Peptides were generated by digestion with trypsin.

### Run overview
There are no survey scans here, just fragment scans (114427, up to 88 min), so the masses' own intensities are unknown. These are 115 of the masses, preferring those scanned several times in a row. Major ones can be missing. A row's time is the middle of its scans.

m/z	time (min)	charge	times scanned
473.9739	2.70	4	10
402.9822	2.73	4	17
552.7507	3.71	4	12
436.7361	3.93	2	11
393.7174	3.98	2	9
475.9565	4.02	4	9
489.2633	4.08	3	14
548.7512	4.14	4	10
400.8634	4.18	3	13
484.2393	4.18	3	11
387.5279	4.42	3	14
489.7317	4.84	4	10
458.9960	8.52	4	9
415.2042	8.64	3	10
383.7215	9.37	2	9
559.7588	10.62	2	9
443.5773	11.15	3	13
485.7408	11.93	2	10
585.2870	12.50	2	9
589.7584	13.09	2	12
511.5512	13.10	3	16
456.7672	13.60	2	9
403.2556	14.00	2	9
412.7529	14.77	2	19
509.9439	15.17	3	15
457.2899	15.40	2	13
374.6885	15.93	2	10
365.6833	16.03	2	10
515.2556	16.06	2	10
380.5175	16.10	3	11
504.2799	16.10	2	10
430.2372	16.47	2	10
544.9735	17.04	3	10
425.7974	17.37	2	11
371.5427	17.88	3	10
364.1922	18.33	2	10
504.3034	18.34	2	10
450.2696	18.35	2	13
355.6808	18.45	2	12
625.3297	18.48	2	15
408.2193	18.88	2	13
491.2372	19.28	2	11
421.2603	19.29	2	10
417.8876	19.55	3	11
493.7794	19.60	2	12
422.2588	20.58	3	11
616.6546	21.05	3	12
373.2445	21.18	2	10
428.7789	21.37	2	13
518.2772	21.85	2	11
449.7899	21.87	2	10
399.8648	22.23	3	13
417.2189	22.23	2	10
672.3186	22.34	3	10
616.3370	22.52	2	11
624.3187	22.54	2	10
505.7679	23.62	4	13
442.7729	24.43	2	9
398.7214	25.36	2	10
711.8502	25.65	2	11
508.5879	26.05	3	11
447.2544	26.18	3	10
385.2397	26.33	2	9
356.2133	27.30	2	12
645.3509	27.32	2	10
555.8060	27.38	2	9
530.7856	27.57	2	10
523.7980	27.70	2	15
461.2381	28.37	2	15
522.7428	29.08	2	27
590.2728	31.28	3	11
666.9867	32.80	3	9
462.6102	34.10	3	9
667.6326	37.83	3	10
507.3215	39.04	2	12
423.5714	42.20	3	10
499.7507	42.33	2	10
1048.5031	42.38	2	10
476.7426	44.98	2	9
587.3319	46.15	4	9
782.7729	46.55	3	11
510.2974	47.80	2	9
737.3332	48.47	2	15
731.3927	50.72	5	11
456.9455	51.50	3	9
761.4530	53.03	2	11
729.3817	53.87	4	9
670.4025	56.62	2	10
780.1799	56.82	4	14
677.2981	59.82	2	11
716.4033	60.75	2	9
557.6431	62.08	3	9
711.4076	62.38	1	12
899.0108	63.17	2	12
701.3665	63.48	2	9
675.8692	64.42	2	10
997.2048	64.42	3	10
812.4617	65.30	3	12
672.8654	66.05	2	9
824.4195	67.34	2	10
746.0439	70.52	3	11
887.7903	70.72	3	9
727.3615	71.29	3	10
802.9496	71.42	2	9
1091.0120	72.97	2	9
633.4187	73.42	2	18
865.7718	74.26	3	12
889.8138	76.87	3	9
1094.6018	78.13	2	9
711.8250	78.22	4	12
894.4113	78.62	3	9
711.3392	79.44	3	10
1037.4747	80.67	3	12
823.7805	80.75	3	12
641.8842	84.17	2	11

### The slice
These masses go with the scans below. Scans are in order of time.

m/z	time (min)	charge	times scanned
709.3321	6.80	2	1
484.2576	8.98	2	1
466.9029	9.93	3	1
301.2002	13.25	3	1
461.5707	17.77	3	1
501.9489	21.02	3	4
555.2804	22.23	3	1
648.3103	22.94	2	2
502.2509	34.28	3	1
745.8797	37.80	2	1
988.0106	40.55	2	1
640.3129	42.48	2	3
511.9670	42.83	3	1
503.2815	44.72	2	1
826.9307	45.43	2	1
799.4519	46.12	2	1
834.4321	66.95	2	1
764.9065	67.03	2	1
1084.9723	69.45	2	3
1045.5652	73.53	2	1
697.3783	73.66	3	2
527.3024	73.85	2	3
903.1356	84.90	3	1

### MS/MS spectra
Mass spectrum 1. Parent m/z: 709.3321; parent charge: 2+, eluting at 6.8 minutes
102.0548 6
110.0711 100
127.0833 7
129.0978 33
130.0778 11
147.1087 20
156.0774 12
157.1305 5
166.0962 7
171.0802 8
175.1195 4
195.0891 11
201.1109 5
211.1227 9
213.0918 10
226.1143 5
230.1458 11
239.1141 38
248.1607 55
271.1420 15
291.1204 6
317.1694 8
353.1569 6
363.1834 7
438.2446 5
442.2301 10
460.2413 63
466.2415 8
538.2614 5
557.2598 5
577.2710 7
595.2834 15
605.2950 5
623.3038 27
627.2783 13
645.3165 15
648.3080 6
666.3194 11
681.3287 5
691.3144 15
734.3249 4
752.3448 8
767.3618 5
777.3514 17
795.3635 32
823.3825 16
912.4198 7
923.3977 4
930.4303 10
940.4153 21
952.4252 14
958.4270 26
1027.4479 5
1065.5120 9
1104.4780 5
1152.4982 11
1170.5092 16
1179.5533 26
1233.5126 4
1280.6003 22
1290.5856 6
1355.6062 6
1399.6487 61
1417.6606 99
Plausible peptides:
* HTNLEAEYPDTK	very strong
Explained peaks: 248.1607 is y2; 363.1834 is y3; 460.2413 is y4; 623.3038 is y5; 752.3448 is y6; 823.3825 is y7; 952.4252 is y8; 1065.5120 is y9; 1179.5533 is y10; 1280.6003 is y11; 239.1141 is b2; 353.1569 is b3; 466.2415 is b4; 595.2834 is b5; 666.3194 is b6; 795.3635 is b7; 958.4270 is b8; 1170.5092 is b10; 442.2301 is y4-H2O; 605.2950 is y5-H2O; 577.2710 is b5-H2O; 648.3080 is b6-H2O; 777.3514 is b7-H2O; 940.4153 is b8-H2O; 1152.4982 is b10-H2O; 627.2783 is b11-H2O^2; 438.2446 is a4; 930.4303 is a8; 1417.6606 is precursor; 102.0548 is imm. E; 110.0711 is imm. H

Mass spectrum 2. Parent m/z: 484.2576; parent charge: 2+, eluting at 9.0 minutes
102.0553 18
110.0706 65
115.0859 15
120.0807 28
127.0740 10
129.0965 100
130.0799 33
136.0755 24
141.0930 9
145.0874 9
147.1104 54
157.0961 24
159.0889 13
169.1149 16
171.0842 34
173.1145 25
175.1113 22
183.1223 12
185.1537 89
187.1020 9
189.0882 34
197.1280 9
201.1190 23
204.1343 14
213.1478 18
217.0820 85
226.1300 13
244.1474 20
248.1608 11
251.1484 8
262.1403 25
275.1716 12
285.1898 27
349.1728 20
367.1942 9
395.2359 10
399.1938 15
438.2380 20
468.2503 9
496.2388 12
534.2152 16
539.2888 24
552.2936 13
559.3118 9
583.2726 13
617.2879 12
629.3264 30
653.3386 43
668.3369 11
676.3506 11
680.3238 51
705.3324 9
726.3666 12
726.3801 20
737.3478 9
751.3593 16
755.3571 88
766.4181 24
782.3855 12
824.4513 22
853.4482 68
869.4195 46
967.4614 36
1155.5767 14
Plausible peptides:
* LVSEGSFTK	strong
Explained peaks: 147.1104 is y1; 248.1608 is y2; 395.2359 is y3; 539.2888 is y5; 668.3369 is y6; 755.3571 is y7; 737.3478 is y7-H2O; 468.2503 is b5-H2O; 102.0553 is imm. E; 120.0807 is imm. F

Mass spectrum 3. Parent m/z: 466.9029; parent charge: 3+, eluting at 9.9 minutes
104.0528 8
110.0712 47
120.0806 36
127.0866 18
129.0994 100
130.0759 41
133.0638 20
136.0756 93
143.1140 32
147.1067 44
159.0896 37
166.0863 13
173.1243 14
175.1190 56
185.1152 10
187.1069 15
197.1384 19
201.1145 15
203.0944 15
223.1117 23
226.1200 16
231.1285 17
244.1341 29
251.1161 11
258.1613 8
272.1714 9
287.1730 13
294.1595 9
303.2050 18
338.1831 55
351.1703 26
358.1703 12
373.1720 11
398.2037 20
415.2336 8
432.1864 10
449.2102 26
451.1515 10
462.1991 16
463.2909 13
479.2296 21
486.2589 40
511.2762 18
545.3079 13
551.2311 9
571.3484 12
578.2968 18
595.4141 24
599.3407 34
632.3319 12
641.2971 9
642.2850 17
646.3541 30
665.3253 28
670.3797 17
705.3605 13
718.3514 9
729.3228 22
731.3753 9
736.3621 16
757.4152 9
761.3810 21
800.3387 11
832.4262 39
Plausible peptides:
* KDELIASYQGM(ox)K	very strong
Explained peaks: 351.1703 is y3; 479.2296 is y4; 642.2850 is y5; 729.3228 is y6; 578.2968 is y10^2; 244.1341 is b2; 373.1720 is b3; 486.2589 is b4; 599.3407 is b5; 670.3797 is b6; 757.4152 is b7; 287.1730 is y3-CH4SO; 415.2336 is y4-CH4SO; 462.1991 is y4-NH3; 665.3253 is y6-CH4SO; 736.3621 is y7-CH4SO; 226.1200 is b2-H2O; 571.3484 is a5; 104.0528 is imm. M; 136.0756 is imm. Y

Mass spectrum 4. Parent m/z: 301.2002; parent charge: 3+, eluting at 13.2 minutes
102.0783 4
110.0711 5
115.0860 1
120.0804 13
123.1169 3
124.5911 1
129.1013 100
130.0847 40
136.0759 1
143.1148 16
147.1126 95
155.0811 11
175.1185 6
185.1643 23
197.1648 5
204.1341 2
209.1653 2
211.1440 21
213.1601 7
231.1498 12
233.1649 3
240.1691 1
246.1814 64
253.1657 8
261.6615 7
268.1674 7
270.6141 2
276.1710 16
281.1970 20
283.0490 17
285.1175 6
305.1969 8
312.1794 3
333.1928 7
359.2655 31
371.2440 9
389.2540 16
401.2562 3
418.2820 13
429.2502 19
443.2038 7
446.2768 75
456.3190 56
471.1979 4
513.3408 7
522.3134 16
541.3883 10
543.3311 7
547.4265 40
Plausible peptides:
* KFLGPIVK	very strong
Explained peaks: 147.1126 is y1; 246.1814 is y2; 359.2655 is y3; 456.3190 is y4; 513.3408 is y5; 276.1710 is b2; 389.2540 is b3; 446.2768 is b4; 543.3311 is b5; 129.1013 is y1-H2O; 130.0847 is y1-NH3; 371.2440 is b3-H2O; 429.2502 is b4-NH3; 418.2820 is a4; 155.0811 is int(GP); 185.1643 is int(IV-CO); 211.1440 is int(PI); 213.1601 is int(IV); 268.1674 is int(LGP); 120.0804 is imm. F

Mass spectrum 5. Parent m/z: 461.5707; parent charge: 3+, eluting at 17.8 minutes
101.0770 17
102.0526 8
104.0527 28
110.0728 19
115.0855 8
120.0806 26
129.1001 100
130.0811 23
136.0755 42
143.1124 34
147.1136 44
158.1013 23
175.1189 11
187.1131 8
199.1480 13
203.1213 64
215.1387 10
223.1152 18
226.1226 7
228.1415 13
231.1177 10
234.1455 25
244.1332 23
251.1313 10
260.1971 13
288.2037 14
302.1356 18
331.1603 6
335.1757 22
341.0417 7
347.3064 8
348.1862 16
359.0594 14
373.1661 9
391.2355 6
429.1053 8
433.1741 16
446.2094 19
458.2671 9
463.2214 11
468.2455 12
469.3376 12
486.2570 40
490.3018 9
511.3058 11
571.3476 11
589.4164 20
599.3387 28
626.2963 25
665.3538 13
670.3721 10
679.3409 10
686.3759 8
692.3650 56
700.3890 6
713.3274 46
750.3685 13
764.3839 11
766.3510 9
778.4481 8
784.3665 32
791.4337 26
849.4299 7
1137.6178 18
Compared with scan 3, the neutral mass is about 16.00 Da lighter. Shared peaks include scan 3's b2, b3, b4, b5 and b6. Moved by the same mass: that scan's y3 to 335.1757, y5 to 626.2963, y6 to 713.3274.
Plausible peptides:
* KDELIASYQGMK	very strong
Explained peaks: 147.1136 is y1; 335.1757 is y3; 626.2963 is y5; 713.3274 is y6; 784.3665 is y7; 244.1332 is b2; 373.1661 is b3; 486.2570 is b4; 599.3387 is b5; 670.3721 is b6; 446.2094 is y4-NH3; 766.3510 is y7-H2O; 226.1226 is b2-H2O; 468.2455 is b4-H2O; 571.3476 is a5; 104.0527 is imm. M; 136.0755 is imm. Y

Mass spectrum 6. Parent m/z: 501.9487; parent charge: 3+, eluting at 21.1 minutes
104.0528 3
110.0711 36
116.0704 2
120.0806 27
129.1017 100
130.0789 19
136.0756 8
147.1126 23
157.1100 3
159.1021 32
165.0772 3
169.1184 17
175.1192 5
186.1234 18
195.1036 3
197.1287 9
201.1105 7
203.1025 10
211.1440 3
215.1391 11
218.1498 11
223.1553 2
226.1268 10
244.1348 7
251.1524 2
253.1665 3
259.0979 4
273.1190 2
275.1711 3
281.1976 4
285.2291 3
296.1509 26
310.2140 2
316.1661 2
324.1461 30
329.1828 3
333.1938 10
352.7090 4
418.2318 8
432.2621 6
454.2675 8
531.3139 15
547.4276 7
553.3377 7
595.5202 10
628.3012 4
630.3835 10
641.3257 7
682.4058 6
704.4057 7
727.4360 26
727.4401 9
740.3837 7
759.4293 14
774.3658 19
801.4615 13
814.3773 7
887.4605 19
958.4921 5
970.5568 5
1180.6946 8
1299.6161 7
Plausible peptides:
* HWPLDKPVIAEAK	very strong
Explained peaks: 147.1126 is y1; 218.1498 is y2; 418.2318 is y4; 531.3139 is y5; 630.3835 is y6; 727.4360 is y7; 970.5568 is y9; 1180.6946 is y11; 324.1461 is b2; 129.1017 is y1-H2O; 329.1828 is y3-H2O; 296.1509 is a2; 310.2140 is int(PVI); 454.2675 is int(PLDK); 110.0711 is imm. H

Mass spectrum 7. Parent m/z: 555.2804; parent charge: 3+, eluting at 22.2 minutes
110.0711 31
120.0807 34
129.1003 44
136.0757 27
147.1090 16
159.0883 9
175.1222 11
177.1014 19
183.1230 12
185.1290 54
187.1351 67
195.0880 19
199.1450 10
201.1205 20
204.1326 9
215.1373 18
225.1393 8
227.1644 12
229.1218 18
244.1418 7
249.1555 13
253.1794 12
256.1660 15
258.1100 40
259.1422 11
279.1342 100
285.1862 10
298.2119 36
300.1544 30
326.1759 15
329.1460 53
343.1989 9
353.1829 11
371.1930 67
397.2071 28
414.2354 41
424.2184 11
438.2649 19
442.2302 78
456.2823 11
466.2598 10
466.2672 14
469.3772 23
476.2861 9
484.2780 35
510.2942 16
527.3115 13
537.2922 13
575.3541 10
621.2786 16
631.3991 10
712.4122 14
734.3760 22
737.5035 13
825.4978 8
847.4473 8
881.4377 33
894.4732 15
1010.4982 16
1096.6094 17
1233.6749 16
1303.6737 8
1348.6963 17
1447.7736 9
Plausible peptides:
* SQ(deam)VDHETAKQHARR	weak
Explained peaks: 175.1222 is y1; 484.2780 is y8^2; 1096.6094 is y9; 1233.6749 is y10; 1348.6963 is y11; 1447.7736 is y12; 110.0711 is imm. H

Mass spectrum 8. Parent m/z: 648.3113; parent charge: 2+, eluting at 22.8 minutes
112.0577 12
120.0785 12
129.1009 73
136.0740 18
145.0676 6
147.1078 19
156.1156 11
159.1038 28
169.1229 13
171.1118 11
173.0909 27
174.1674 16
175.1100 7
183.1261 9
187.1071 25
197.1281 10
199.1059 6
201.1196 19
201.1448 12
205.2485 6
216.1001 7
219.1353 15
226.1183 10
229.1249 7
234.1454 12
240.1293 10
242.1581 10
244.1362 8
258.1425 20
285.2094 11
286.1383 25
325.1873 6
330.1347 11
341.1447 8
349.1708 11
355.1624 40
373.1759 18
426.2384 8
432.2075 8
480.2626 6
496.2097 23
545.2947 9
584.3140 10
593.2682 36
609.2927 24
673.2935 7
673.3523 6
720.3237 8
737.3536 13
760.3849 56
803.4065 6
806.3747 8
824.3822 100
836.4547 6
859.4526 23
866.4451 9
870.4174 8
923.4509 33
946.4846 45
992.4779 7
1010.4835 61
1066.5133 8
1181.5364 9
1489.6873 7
Plausible peptides:
* DGLSVSQLM(ox)DSK	very strong
Explained peaks: 234.1454 is y2; 349.1708 is y3; 496.2097 is y4; 609.2927 is y5; 737.3536 is y6; 824.3822 is y7; 923.4509 is y8; 1010.4835 is y9; 286.1383 is b3; 373.1759 is b4; 129.1009 is y1-H2O; 432.2075 is y4-CH4SO; 545.2947 is y5-CH4SO; 673.3523 is y6-CH4SO; 720.3237 is y6-NH3; 760.3849 is y7-CH4SO; 806.3747 is y7-H2O; 859.4526 is y8-CH4SO; 946.4846 is y9-CH4SO; 992.4779 is y9-H2O; 355.1624 is b4-H2O; 258.1425 is a3

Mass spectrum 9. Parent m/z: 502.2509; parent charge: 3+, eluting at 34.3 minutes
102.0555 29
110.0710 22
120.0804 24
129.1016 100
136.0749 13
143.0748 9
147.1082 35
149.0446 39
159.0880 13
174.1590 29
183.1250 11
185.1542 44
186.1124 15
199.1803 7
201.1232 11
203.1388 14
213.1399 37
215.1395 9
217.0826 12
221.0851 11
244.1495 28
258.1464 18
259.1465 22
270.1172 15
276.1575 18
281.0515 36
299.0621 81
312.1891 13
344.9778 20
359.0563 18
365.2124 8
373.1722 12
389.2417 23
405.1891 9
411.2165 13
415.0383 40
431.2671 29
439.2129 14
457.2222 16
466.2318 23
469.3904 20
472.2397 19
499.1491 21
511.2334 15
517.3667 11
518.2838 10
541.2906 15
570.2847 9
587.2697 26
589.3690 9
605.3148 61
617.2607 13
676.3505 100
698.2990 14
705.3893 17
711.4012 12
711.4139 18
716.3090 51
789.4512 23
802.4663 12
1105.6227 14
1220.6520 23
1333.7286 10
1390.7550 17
Plausible peptides:
* DKEVDELASELEK	very strong
Explained peaks: 276.1575 is y2; 389.2417 is y3; 518.2838 is y4; 605.3148 is y5; 676.3505 is y6; 373.1722 is b3; 472.2397 is b4; 587.2697 is b5; 716.3090 is b6; 129.1016 is y1-H2O; 258.1464 is y2-H2O; 698.2990 is b6-H2O; 102.0555 is imm. E

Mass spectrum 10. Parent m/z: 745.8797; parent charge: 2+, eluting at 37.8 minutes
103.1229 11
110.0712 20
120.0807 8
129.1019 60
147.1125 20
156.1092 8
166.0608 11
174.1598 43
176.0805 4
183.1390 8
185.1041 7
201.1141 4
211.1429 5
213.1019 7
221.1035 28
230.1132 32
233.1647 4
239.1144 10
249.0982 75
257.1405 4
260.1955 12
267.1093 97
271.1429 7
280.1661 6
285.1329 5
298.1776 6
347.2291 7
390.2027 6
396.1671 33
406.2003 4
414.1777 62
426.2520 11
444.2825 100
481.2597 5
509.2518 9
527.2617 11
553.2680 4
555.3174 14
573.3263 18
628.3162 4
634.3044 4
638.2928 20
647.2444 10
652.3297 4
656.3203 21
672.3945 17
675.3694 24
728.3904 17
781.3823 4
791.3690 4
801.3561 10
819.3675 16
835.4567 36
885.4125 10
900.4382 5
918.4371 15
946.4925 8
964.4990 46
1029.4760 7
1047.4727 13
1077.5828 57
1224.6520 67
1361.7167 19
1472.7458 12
Plausible peptides:
* EHFLEYVEPSLK	very strong
Explained peaks: 147.1125 is y1; 260.1955 is y2; 347.2291 is y3; 444.2825 is y4; 573.3263 is y5; 672.3945 is y6; 835.4567 is y7; 964.4990 is y8; 1077.5828 is y9; 1224.6520 is y10; 1361.7167 is y11; 267.1093 is b2; 414.1777 is b3; 527.2617 is b4; 819.3675 is b6; 918.4371 is b7; 1047.4727 is b8; 129.1019 is y1-H2O; 555.3174 is y5-H2O; 946.4925 is y8-H2O; 249.0982 is b2-H2O; 396.1671 is b3-H2O; 509.2518 is b4-H2O; 638.2928 is b5-H2O; 801.3561 is b6-H2O; 1029.4760 is b8-H2O; 239.1144 is a2; 791.3690 is a6; 257.1405 is int(HF-CO); 280.1661 is int(PSL-H2O); 285.1329 is int(HF); 298.1776 is int(PSL); 390.2027 is int(FLE); 406.2003 is int(LEY); 553.2680 is int(FLEY); 110.0712 is imm. H; 120.0807 is imm. F

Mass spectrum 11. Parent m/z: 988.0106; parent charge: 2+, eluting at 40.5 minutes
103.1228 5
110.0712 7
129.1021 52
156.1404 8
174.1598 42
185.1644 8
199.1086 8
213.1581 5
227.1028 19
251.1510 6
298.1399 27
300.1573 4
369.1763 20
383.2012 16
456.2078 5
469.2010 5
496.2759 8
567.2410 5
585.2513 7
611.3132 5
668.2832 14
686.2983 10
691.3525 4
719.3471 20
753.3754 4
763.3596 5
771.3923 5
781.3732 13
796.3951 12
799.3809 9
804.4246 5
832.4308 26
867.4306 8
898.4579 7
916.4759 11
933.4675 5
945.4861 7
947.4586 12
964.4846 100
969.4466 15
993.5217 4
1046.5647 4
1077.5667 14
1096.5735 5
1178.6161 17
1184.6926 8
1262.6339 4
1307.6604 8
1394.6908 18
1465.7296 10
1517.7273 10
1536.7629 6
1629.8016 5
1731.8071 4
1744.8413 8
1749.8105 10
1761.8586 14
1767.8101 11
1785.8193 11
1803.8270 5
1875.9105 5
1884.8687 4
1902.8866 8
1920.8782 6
Plausible peptides:
* VLPEAASETLPAGQDIHIN	very strong
Explained peaks: 383.2012 is y3; 611.3132 is y5; 796.3951 is y7; 867.4306 is y8; 964.4846 is y9; 1077.5667 is y10; 1178.6161 is y11; 1307.6604 is y12; 1394.6908 is y13; 1465.7296 is y14; 1536.7629 is y15; 213.1581 is b2; 898.4579 is b9; 947.4586 is y9-NH3; 1744.8413 is y17-H2O; 993.5217 is b10-H2O; 185.1644 is a2; 298.1399 is int(PEA); 369.1763 is int(PEAA); 456.2078 is int(PEAAS); 469.2010 is int(PAGQD); 585.2513 is int(PEAASE); 110.0712 is imm. H

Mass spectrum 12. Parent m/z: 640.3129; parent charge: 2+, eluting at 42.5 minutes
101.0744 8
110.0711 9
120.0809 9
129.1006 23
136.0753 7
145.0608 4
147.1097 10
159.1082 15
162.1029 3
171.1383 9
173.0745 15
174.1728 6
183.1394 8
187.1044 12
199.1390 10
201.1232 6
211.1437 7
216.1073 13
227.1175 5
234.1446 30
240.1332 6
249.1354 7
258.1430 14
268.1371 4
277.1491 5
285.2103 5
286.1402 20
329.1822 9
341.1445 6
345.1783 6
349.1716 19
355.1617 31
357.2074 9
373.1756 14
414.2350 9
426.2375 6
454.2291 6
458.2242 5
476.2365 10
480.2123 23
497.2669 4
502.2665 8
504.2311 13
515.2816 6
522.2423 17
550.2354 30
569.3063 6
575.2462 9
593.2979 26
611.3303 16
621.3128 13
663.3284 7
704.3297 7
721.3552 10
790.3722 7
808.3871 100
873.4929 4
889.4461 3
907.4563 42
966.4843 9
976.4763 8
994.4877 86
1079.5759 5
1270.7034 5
Against scan 8, the neutral mass is about 16.00 Da lighter. Shared peaks include that scan's b3, b4, y2 and y3. Shifted by that mass: that scan's y4 to 480.2123, y5 to 593.2979, y6 to 721.3552, y7 to 808.3871, y8 to 907.4563.
Plausible peptides:
* DGLSVSQLMDSK	very strong
Explained peaks: 234.1446 is y2; 349.1716 is y3; 480.2123 is y4; 593.2979 is y5; 721.3552 is y6; 808.3871 is y7; 907.4563 is y8; 454.2291 is y8^2; 994.4877 is y9; 286.1402 is b3; 373.1756 is b4; 129.1006 is y1-H2O; 704.3297 is y6-NH3; 790.3722 is y7-H2O; 889.4461 is y8-H2O; 976.4763 is y9-H2O; 355.1617 is b4-H2O; 145.0608 is a2; 258.1430 is a3; 345.1783 is a4; 201.1232 is int(LS); 329.1822 is int(SQL)

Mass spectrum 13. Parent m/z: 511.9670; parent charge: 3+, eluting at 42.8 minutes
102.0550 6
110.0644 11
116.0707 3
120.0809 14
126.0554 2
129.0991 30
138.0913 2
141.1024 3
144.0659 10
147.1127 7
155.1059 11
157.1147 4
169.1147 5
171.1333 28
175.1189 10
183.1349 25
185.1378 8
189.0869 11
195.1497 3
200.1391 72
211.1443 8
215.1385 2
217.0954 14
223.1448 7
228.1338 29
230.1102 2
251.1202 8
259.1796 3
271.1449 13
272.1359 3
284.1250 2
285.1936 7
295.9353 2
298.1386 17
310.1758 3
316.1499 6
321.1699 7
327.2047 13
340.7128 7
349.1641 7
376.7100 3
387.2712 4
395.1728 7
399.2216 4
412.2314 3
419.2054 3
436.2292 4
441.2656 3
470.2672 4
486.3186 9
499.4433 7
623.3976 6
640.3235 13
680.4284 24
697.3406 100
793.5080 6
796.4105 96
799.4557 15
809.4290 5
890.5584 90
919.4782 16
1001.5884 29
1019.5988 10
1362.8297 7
Plausible peptides:
* DTVVVEPLGHVVLR at M+1	very strong
Explained peaks: 175.1189 is y1; 387.2712 is y3; 623.3976 is y5; 340.7128 is y6^2; 793.5080 is y7; 890.5584 is y8; 1019.5988 is y9; 316.1499 is b3; 1001.5884 is y9-H2O; 298.1386 is b3-H2O; 189.0869 is a2; 102.0550 is imm. E

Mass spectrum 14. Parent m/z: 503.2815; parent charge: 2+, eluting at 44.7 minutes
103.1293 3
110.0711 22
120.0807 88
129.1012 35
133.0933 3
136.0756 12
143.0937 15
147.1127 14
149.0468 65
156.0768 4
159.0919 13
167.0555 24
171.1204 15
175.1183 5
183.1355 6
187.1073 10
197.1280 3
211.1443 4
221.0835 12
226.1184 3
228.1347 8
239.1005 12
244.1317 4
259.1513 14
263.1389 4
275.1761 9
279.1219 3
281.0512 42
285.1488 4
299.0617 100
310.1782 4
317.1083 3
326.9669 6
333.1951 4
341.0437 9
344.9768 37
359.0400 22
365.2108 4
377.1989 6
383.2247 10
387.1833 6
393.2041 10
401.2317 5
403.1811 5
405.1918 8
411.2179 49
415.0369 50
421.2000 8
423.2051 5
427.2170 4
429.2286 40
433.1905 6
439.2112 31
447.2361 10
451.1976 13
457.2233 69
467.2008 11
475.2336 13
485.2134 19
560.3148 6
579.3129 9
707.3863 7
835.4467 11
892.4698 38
Plausible peptides:
* IGGAFLNWK	very strong
Explained peaks: 147.1127 is y1; 333.1951 is y2; 447.2361 is y3; 560.3148 is y4; 707.3863 is y5; 835.4467 is y7; 892.4698 is y8; 228.1347 is b3; 129.1012 is y1-H2O; 120.0807 is imm. F; 159.0919 is imm. W

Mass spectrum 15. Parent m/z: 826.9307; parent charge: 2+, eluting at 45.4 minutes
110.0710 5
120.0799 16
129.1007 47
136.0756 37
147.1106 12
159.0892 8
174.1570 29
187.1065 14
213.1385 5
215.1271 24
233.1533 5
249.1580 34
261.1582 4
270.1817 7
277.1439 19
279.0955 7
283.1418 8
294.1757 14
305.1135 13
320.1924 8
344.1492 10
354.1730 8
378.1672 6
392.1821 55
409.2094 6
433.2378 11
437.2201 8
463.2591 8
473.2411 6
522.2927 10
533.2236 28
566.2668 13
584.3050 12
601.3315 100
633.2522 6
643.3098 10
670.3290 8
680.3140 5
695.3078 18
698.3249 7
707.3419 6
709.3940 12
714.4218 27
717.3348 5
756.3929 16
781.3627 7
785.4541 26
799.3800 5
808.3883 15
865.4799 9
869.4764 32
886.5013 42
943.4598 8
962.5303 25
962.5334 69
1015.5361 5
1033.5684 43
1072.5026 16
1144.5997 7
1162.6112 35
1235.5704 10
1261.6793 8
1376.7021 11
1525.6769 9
Plausible peptides:
* LYDVEFTALPANATK	very strong
Explained peaks: 147.1106 is y1; 433.2378 is y4; 601.3315 is y6; 714.4218 is y7; 785.4541 is y8; 886.5013 is y9; 1033.5684 is y10; 1162.6112 is y11; 1261.6793 is y12; 1376.7021 is y13; 392.1821 is b3; 129.1007 is y1-H2O; 584.3050 is y6-NH3; 869.4764 is y9-NH3; 1144.5997 is y11-H2O; 473.2411 is b4-H2O; 249.1580 is a2; 279.0955 is int(YD); 283.1418 is int(PAN); 378.1672 is int(YDV); 120.0799 is imm. F; 136.0756 is imm. Y

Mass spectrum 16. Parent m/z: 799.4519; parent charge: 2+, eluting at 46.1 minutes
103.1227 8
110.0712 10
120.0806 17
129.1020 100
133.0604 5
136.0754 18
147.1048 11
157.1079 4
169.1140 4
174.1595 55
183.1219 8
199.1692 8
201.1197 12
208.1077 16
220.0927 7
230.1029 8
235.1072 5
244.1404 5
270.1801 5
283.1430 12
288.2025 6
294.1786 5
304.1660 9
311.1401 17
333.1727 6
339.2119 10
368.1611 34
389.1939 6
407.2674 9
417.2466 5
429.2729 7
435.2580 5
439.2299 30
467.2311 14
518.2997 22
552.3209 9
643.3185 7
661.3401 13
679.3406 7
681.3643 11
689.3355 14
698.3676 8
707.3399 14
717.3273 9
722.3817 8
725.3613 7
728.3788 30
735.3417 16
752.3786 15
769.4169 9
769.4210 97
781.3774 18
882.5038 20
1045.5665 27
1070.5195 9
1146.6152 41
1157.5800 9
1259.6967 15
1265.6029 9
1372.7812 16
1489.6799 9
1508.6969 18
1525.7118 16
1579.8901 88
Plausible peptides:
* QPIITYIPPTGELR	very strong
Explained peaks: 288.2025 is y2; 417.2466 is y3; 769.4210 is y7; 882.5038 is y8; 1045.5665 is y9; 1146.6152 is y10; 1259.6967 is y11; 1372.7812 is y12; 157.1079 is y1-H2O; 208.1077 is b2-H2O; 435.2580 is b4-NH3; 136.0754 is imm. Y

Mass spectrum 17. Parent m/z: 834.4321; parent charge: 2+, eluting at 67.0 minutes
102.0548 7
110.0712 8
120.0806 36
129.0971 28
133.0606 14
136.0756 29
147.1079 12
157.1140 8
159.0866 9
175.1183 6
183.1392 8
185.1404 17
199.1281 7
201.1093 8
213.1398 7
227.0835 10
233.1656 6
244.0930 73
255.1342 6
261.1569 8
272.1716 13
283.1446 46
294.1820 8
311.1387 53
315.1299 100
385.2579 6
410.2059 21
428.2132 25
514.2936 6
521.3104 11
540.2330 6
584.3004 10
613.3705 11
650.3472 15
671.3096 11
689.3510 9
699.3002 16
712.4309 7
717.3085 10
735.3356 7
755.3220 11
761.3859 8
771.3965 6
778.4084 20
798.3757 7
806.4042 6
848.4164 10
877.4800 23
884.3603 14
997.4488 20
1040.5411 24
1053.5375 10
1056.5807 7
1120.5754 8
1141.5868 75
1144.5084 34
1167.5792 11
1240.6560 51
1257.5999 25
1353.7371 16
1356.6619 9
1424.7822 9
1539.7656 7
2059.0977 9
Plausible peptides: unidentified

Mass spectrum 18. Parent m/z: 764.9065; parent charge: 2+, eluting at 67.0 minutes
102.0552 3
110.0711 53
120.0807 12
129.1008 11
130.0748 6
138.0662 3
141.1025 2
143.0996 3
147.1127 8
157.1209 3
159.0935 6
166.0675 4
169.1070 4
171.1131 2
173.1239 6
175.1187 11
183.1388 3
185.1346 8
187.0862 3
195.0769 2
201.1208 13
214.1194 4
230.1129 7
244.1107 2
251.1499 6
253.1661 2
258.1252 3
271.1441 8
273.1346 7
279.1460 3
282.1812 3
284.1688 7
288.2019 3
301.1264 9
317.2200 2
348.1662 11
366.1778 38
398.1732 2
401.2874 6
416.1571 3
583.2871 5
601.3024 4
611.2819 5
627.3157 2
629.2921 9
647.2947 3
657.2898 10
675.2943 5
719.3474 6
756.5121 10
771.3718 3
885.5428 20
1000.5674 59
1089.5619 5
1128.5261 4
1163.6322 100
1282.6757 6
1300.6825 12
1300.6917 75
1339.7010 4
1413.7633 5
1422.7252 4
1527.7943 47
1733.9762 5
Plausible peptides:
* DIHYDELLELIR	very strong
Explained peaks: 175.1187 is y1; 288.2019 is y2; 401.2874 is y3; 885.5428 is y7; 1000.5674 is y8; 1163.6322 is y9; 1300.6917 is y10; 1413.7633 is y11; 366.1778 is b3; 1128.5261 is b9; 1282.6757 is y10-H2O; 348.1662 is b3-H2O; 201.1208 is a2; 251.1499 is int(IH); 416.1571 is int(HYD); 102.0552 is imm. E; 110.0711 is imm. H

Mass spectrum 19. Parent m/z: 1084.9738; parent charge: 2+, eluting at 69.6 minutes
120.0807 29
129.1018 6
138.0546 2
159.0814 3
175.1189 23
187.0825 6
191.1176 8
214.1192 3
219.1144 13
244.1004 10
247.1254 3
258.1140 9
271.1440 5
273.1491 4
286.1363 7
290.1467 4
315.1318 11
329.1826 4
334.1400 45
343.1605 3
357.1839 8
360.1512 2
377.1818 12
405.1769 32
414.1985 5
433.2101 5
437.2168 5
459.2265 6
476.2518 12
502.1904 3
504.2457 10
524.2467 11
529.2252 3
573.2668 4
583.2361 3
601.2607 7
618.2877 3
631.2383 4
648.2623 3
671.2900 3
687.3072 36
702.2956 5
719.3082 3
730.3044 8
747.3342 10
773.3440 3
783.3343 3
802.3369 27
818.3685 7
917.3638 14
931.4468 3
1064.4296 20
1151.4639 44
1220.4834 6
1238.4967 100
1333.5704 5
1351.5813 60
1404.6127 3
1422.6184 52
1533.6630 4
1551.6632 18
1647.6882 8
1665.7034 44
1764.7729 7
Plausible peptides:
* FADAVNEALSSFDDYSFDR	very strong
Explained peaks: 175.1189 is y1; 290.1467 is y2; 437.2168 is y3; 524.2467 is y4; 687.3072 is y5; 802.3369 is y6; 917.3638 is y7; 1064.4296 is y8; 1151.4639 is y9; 1238.4967 is y10; 1351.5813 is y11; 1422.6184 is y12; 1551.6632 is y13; 1665.7034 is y14; 1764.7729 is y15; 219.1144 is b2; 334.1400 is b3; 405.1769 is b4; 504.2457 is b5; 618.2877 is b6; 747.3342 is b7; 818.3685 is b8; 931.4468 is b9; 1220.4834 is y10-H2O; 1333.5704 is y11-H2O; 1404.6127 is y12-H2O; 1533.6630 is y13-H2O; 1647.6882 is y14-H2O; 601.2607 is b6-NH3; 730.3044 is b7-NH3; 191.1176 is a2; 377.1818 is a4; 476.2518 is a5; 214.1192 is int(VN); 315.1318 is int(NEA); 343.1605 is int(VNE); 414.1985 is int(AVNE); 120.0807 is imm. F

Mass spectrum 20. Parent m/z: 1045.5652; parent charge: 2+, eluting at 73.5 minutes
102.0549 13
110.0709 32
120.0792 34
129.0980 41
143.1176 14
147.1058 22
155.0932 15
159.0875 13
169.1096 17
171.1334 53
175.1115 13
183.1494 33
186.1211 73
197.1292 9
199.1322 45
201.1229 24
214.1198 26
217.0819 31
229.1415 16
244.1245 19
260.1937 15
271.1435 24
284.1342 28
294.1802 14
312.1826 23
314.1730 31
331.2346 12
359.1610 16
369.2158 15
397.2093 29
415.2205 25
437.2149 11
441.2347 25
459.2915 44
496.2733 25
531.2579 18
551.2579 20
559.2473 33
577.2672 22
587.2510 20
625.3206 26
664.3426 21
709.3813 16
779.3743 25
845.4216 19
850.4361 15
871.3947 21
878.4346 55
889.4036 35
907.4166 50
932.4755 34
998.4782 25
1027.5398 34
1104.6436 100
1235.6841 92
Plausible peptides:
* VVDTPITEMGFTGLAVGAALK	strong
Explained peaks: 260.1937 is y2; 331.2346 is y3; 459.2915 is y5; 1104.6436 is y12; 1235.6841 is y13; 314.1730 is b3; 415.2205 is b4; 397.2093 is b4-H2O; 441.2347 is int(PITE); 102.0549 is imm. E; 120.0792 is imm. F

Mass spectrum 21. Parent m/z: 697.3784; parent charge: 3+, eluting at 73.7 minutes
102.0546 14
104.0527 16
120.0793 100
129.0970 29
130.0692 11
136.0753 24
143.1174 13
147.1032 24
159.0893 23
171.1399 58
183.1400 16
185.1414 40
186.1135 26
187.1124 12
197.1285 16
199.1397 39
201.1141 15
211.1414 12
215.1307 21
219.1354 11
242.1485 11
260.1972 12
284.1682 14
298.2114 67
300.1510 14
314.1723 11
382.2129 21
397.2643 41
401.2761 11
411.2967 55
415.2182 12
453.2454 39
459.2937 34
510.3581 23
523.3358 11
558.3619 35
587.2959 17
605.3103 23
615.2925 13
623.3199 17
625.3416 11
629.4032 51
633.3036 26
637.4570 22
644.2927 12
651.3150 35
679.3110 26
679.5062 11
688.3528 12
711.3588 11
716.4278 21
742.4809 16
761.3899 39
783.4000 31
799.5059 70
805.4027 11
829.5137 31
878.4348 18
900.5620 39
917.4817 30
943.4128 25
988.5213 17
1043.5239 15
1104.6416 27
Same neutral mass as scan 20, at another charge and at about the same time. The peaks in common include scan 20's b3, b4, y2, y5 and y12.
Plausible peptides:
* VVDTPITEMGFTGLAVGAALK	very strong
Explained peaks: 260.1972 is y2; 459.2937 is y5; 558.3619 is y6; 629.4032 is y7; 742.4809 is y8; 799.5059 is y9; 900.5620 is y10; 1104.6416 is y12; 314.1723 is b3; 415.2182 is b4; 1043.5239 is b10; 242.1485 is int(GLA); 102.0546 is imm. E; 104.0527 is imm. M; 120.0793 is imm. F

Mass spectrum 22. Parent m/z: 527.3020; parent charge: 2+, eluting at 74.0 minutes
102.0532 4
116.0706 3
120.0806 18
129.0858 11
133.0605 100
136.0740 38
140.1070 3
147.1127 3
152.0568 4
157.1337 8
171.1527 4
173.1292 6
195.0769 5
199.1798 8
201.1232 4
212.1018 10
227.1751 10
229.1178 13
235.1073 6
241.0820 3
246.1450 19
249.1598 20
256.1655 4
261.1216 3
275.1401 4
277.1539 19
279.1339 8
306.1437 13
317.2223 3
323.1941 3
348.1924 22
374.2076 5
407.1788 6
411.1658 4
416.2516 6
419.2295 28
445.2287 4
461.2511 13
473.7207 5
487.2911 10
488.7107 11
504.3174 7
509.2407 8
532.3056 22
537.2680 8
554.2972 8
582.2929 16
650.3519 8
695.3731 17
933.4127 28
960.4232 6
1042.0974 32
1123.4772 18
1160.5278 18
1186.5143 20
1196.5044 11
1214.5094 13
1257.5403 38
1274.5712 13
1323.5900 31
Plausible peptides:
* YLAAYLLLN	very strong
Explained peaks: 133.0605 is y1; 246.1450 is y2; 277.1539 is b2; 348.1924 is b3; 419.2295 is b4; 582.2929 is b5; 695.3731 is b6; 229.1178 is y2-NH3; 249.1598 is a2; 554.2972 is a5; 256.1655 is int(LAA); 306.1437 is int(AAY); 136.0740 is imm. Y

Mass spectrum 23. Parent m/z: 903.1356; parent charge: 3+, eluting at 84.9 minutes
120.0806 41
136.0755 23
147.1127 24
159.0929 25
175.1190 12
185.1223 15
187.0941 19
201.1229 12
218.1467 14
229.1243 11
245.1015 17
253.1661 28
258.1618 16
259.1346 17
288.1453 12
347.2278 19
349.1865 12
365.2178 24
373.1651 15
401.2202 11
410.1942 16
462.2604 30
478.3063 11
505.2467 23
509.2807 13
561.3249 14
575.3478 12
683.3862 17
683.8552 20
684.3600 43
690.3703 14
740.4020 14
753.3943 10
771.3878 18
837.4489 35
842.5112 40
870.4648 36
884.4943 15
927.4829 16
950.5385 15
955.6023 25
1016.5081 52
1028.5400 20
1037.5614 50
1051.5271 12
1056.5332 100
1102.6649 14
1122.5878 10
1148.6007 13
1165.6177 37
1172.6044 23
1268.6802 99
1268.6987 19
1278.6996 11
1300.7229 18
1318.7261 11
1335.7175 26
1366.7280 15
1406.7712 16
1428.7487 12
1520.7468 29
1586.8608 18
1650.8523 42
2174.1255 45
Plausible peptides:
* RADELVSVGEPM(ox)AGLQSLFDLLSSR at M+1	moderate
* RADELVSVGEP(ox)MAGLQSLFDLLSSR at M+1	very weak
Explained peaks for the first candidate: 175.1190 is y1; 349.1865 is y3; 462.2604 is y4; 575.3478 is y5; 690.3703 is y6; 837.4489 is y7; 950.5385 is y8; 1037.5614 is y9; 1165.6177 is y10; 1278.6996 is y11; 1335.7175 is y12; 1406.7712 is y13; 1650.8523 is y15; 684.3600 is b6; 771.3878 is b7; 870.4648 is b8; 927.4829 is b9; 1056.5332 is b10; 1148.6007 is y10-NH3; 1318.7261 is y12-NH3; 753.3943 is b7-H2O; 1028.5400 is a10; 201.1229 is int(SL); 120.0806 is imm. F

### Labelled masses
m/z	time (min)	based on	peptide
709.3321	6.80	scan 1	HTNLEAEYPDTK
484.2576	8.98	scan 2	LVSEGSFTK
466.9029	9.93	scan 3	KDELIASYQGM(ox)K
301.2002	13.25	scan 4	KFLGPIVK
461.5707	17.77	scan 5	KDELIASYQGMK
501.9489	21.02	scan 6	HWPLDKPVIAEAK
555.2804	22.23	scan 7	SQ(deam)VDHETAKQHARR (uncertain)
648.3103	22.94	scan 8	DGLSVSQLM(ox)DSK
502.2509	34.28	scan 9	DKEVDELASELEK
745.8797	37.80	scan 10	EHFLEYVEPSLK
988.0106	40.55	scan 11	VLPEAASETLPAGQDIHIN
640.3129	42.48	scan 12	DGLSVSQLMDSK
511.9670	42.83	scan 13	DTVVVEPLGHVVLR at M+1
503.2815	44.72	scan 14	IGGAFLNWK
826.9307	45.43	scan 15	LYDVEFTALPANATK
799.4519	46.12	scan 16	QPIITYIPPTGELR
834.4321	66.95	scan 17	not assigned
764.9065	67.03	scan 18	DIHYDELLELIR
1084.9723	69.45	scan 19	FADAVNEALSSFDDYSFDR
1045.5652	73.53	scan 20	VVDTPITEMGFTGLAVGAALK
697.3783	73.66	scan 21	VVDTPITEMGFTGLAVGAALK
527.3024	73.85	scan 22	YLAAYLLLN
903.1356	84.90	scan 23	RADELVSVGEPM(ox)AGLQSLFDLLSSR at M+1 (site uncertain)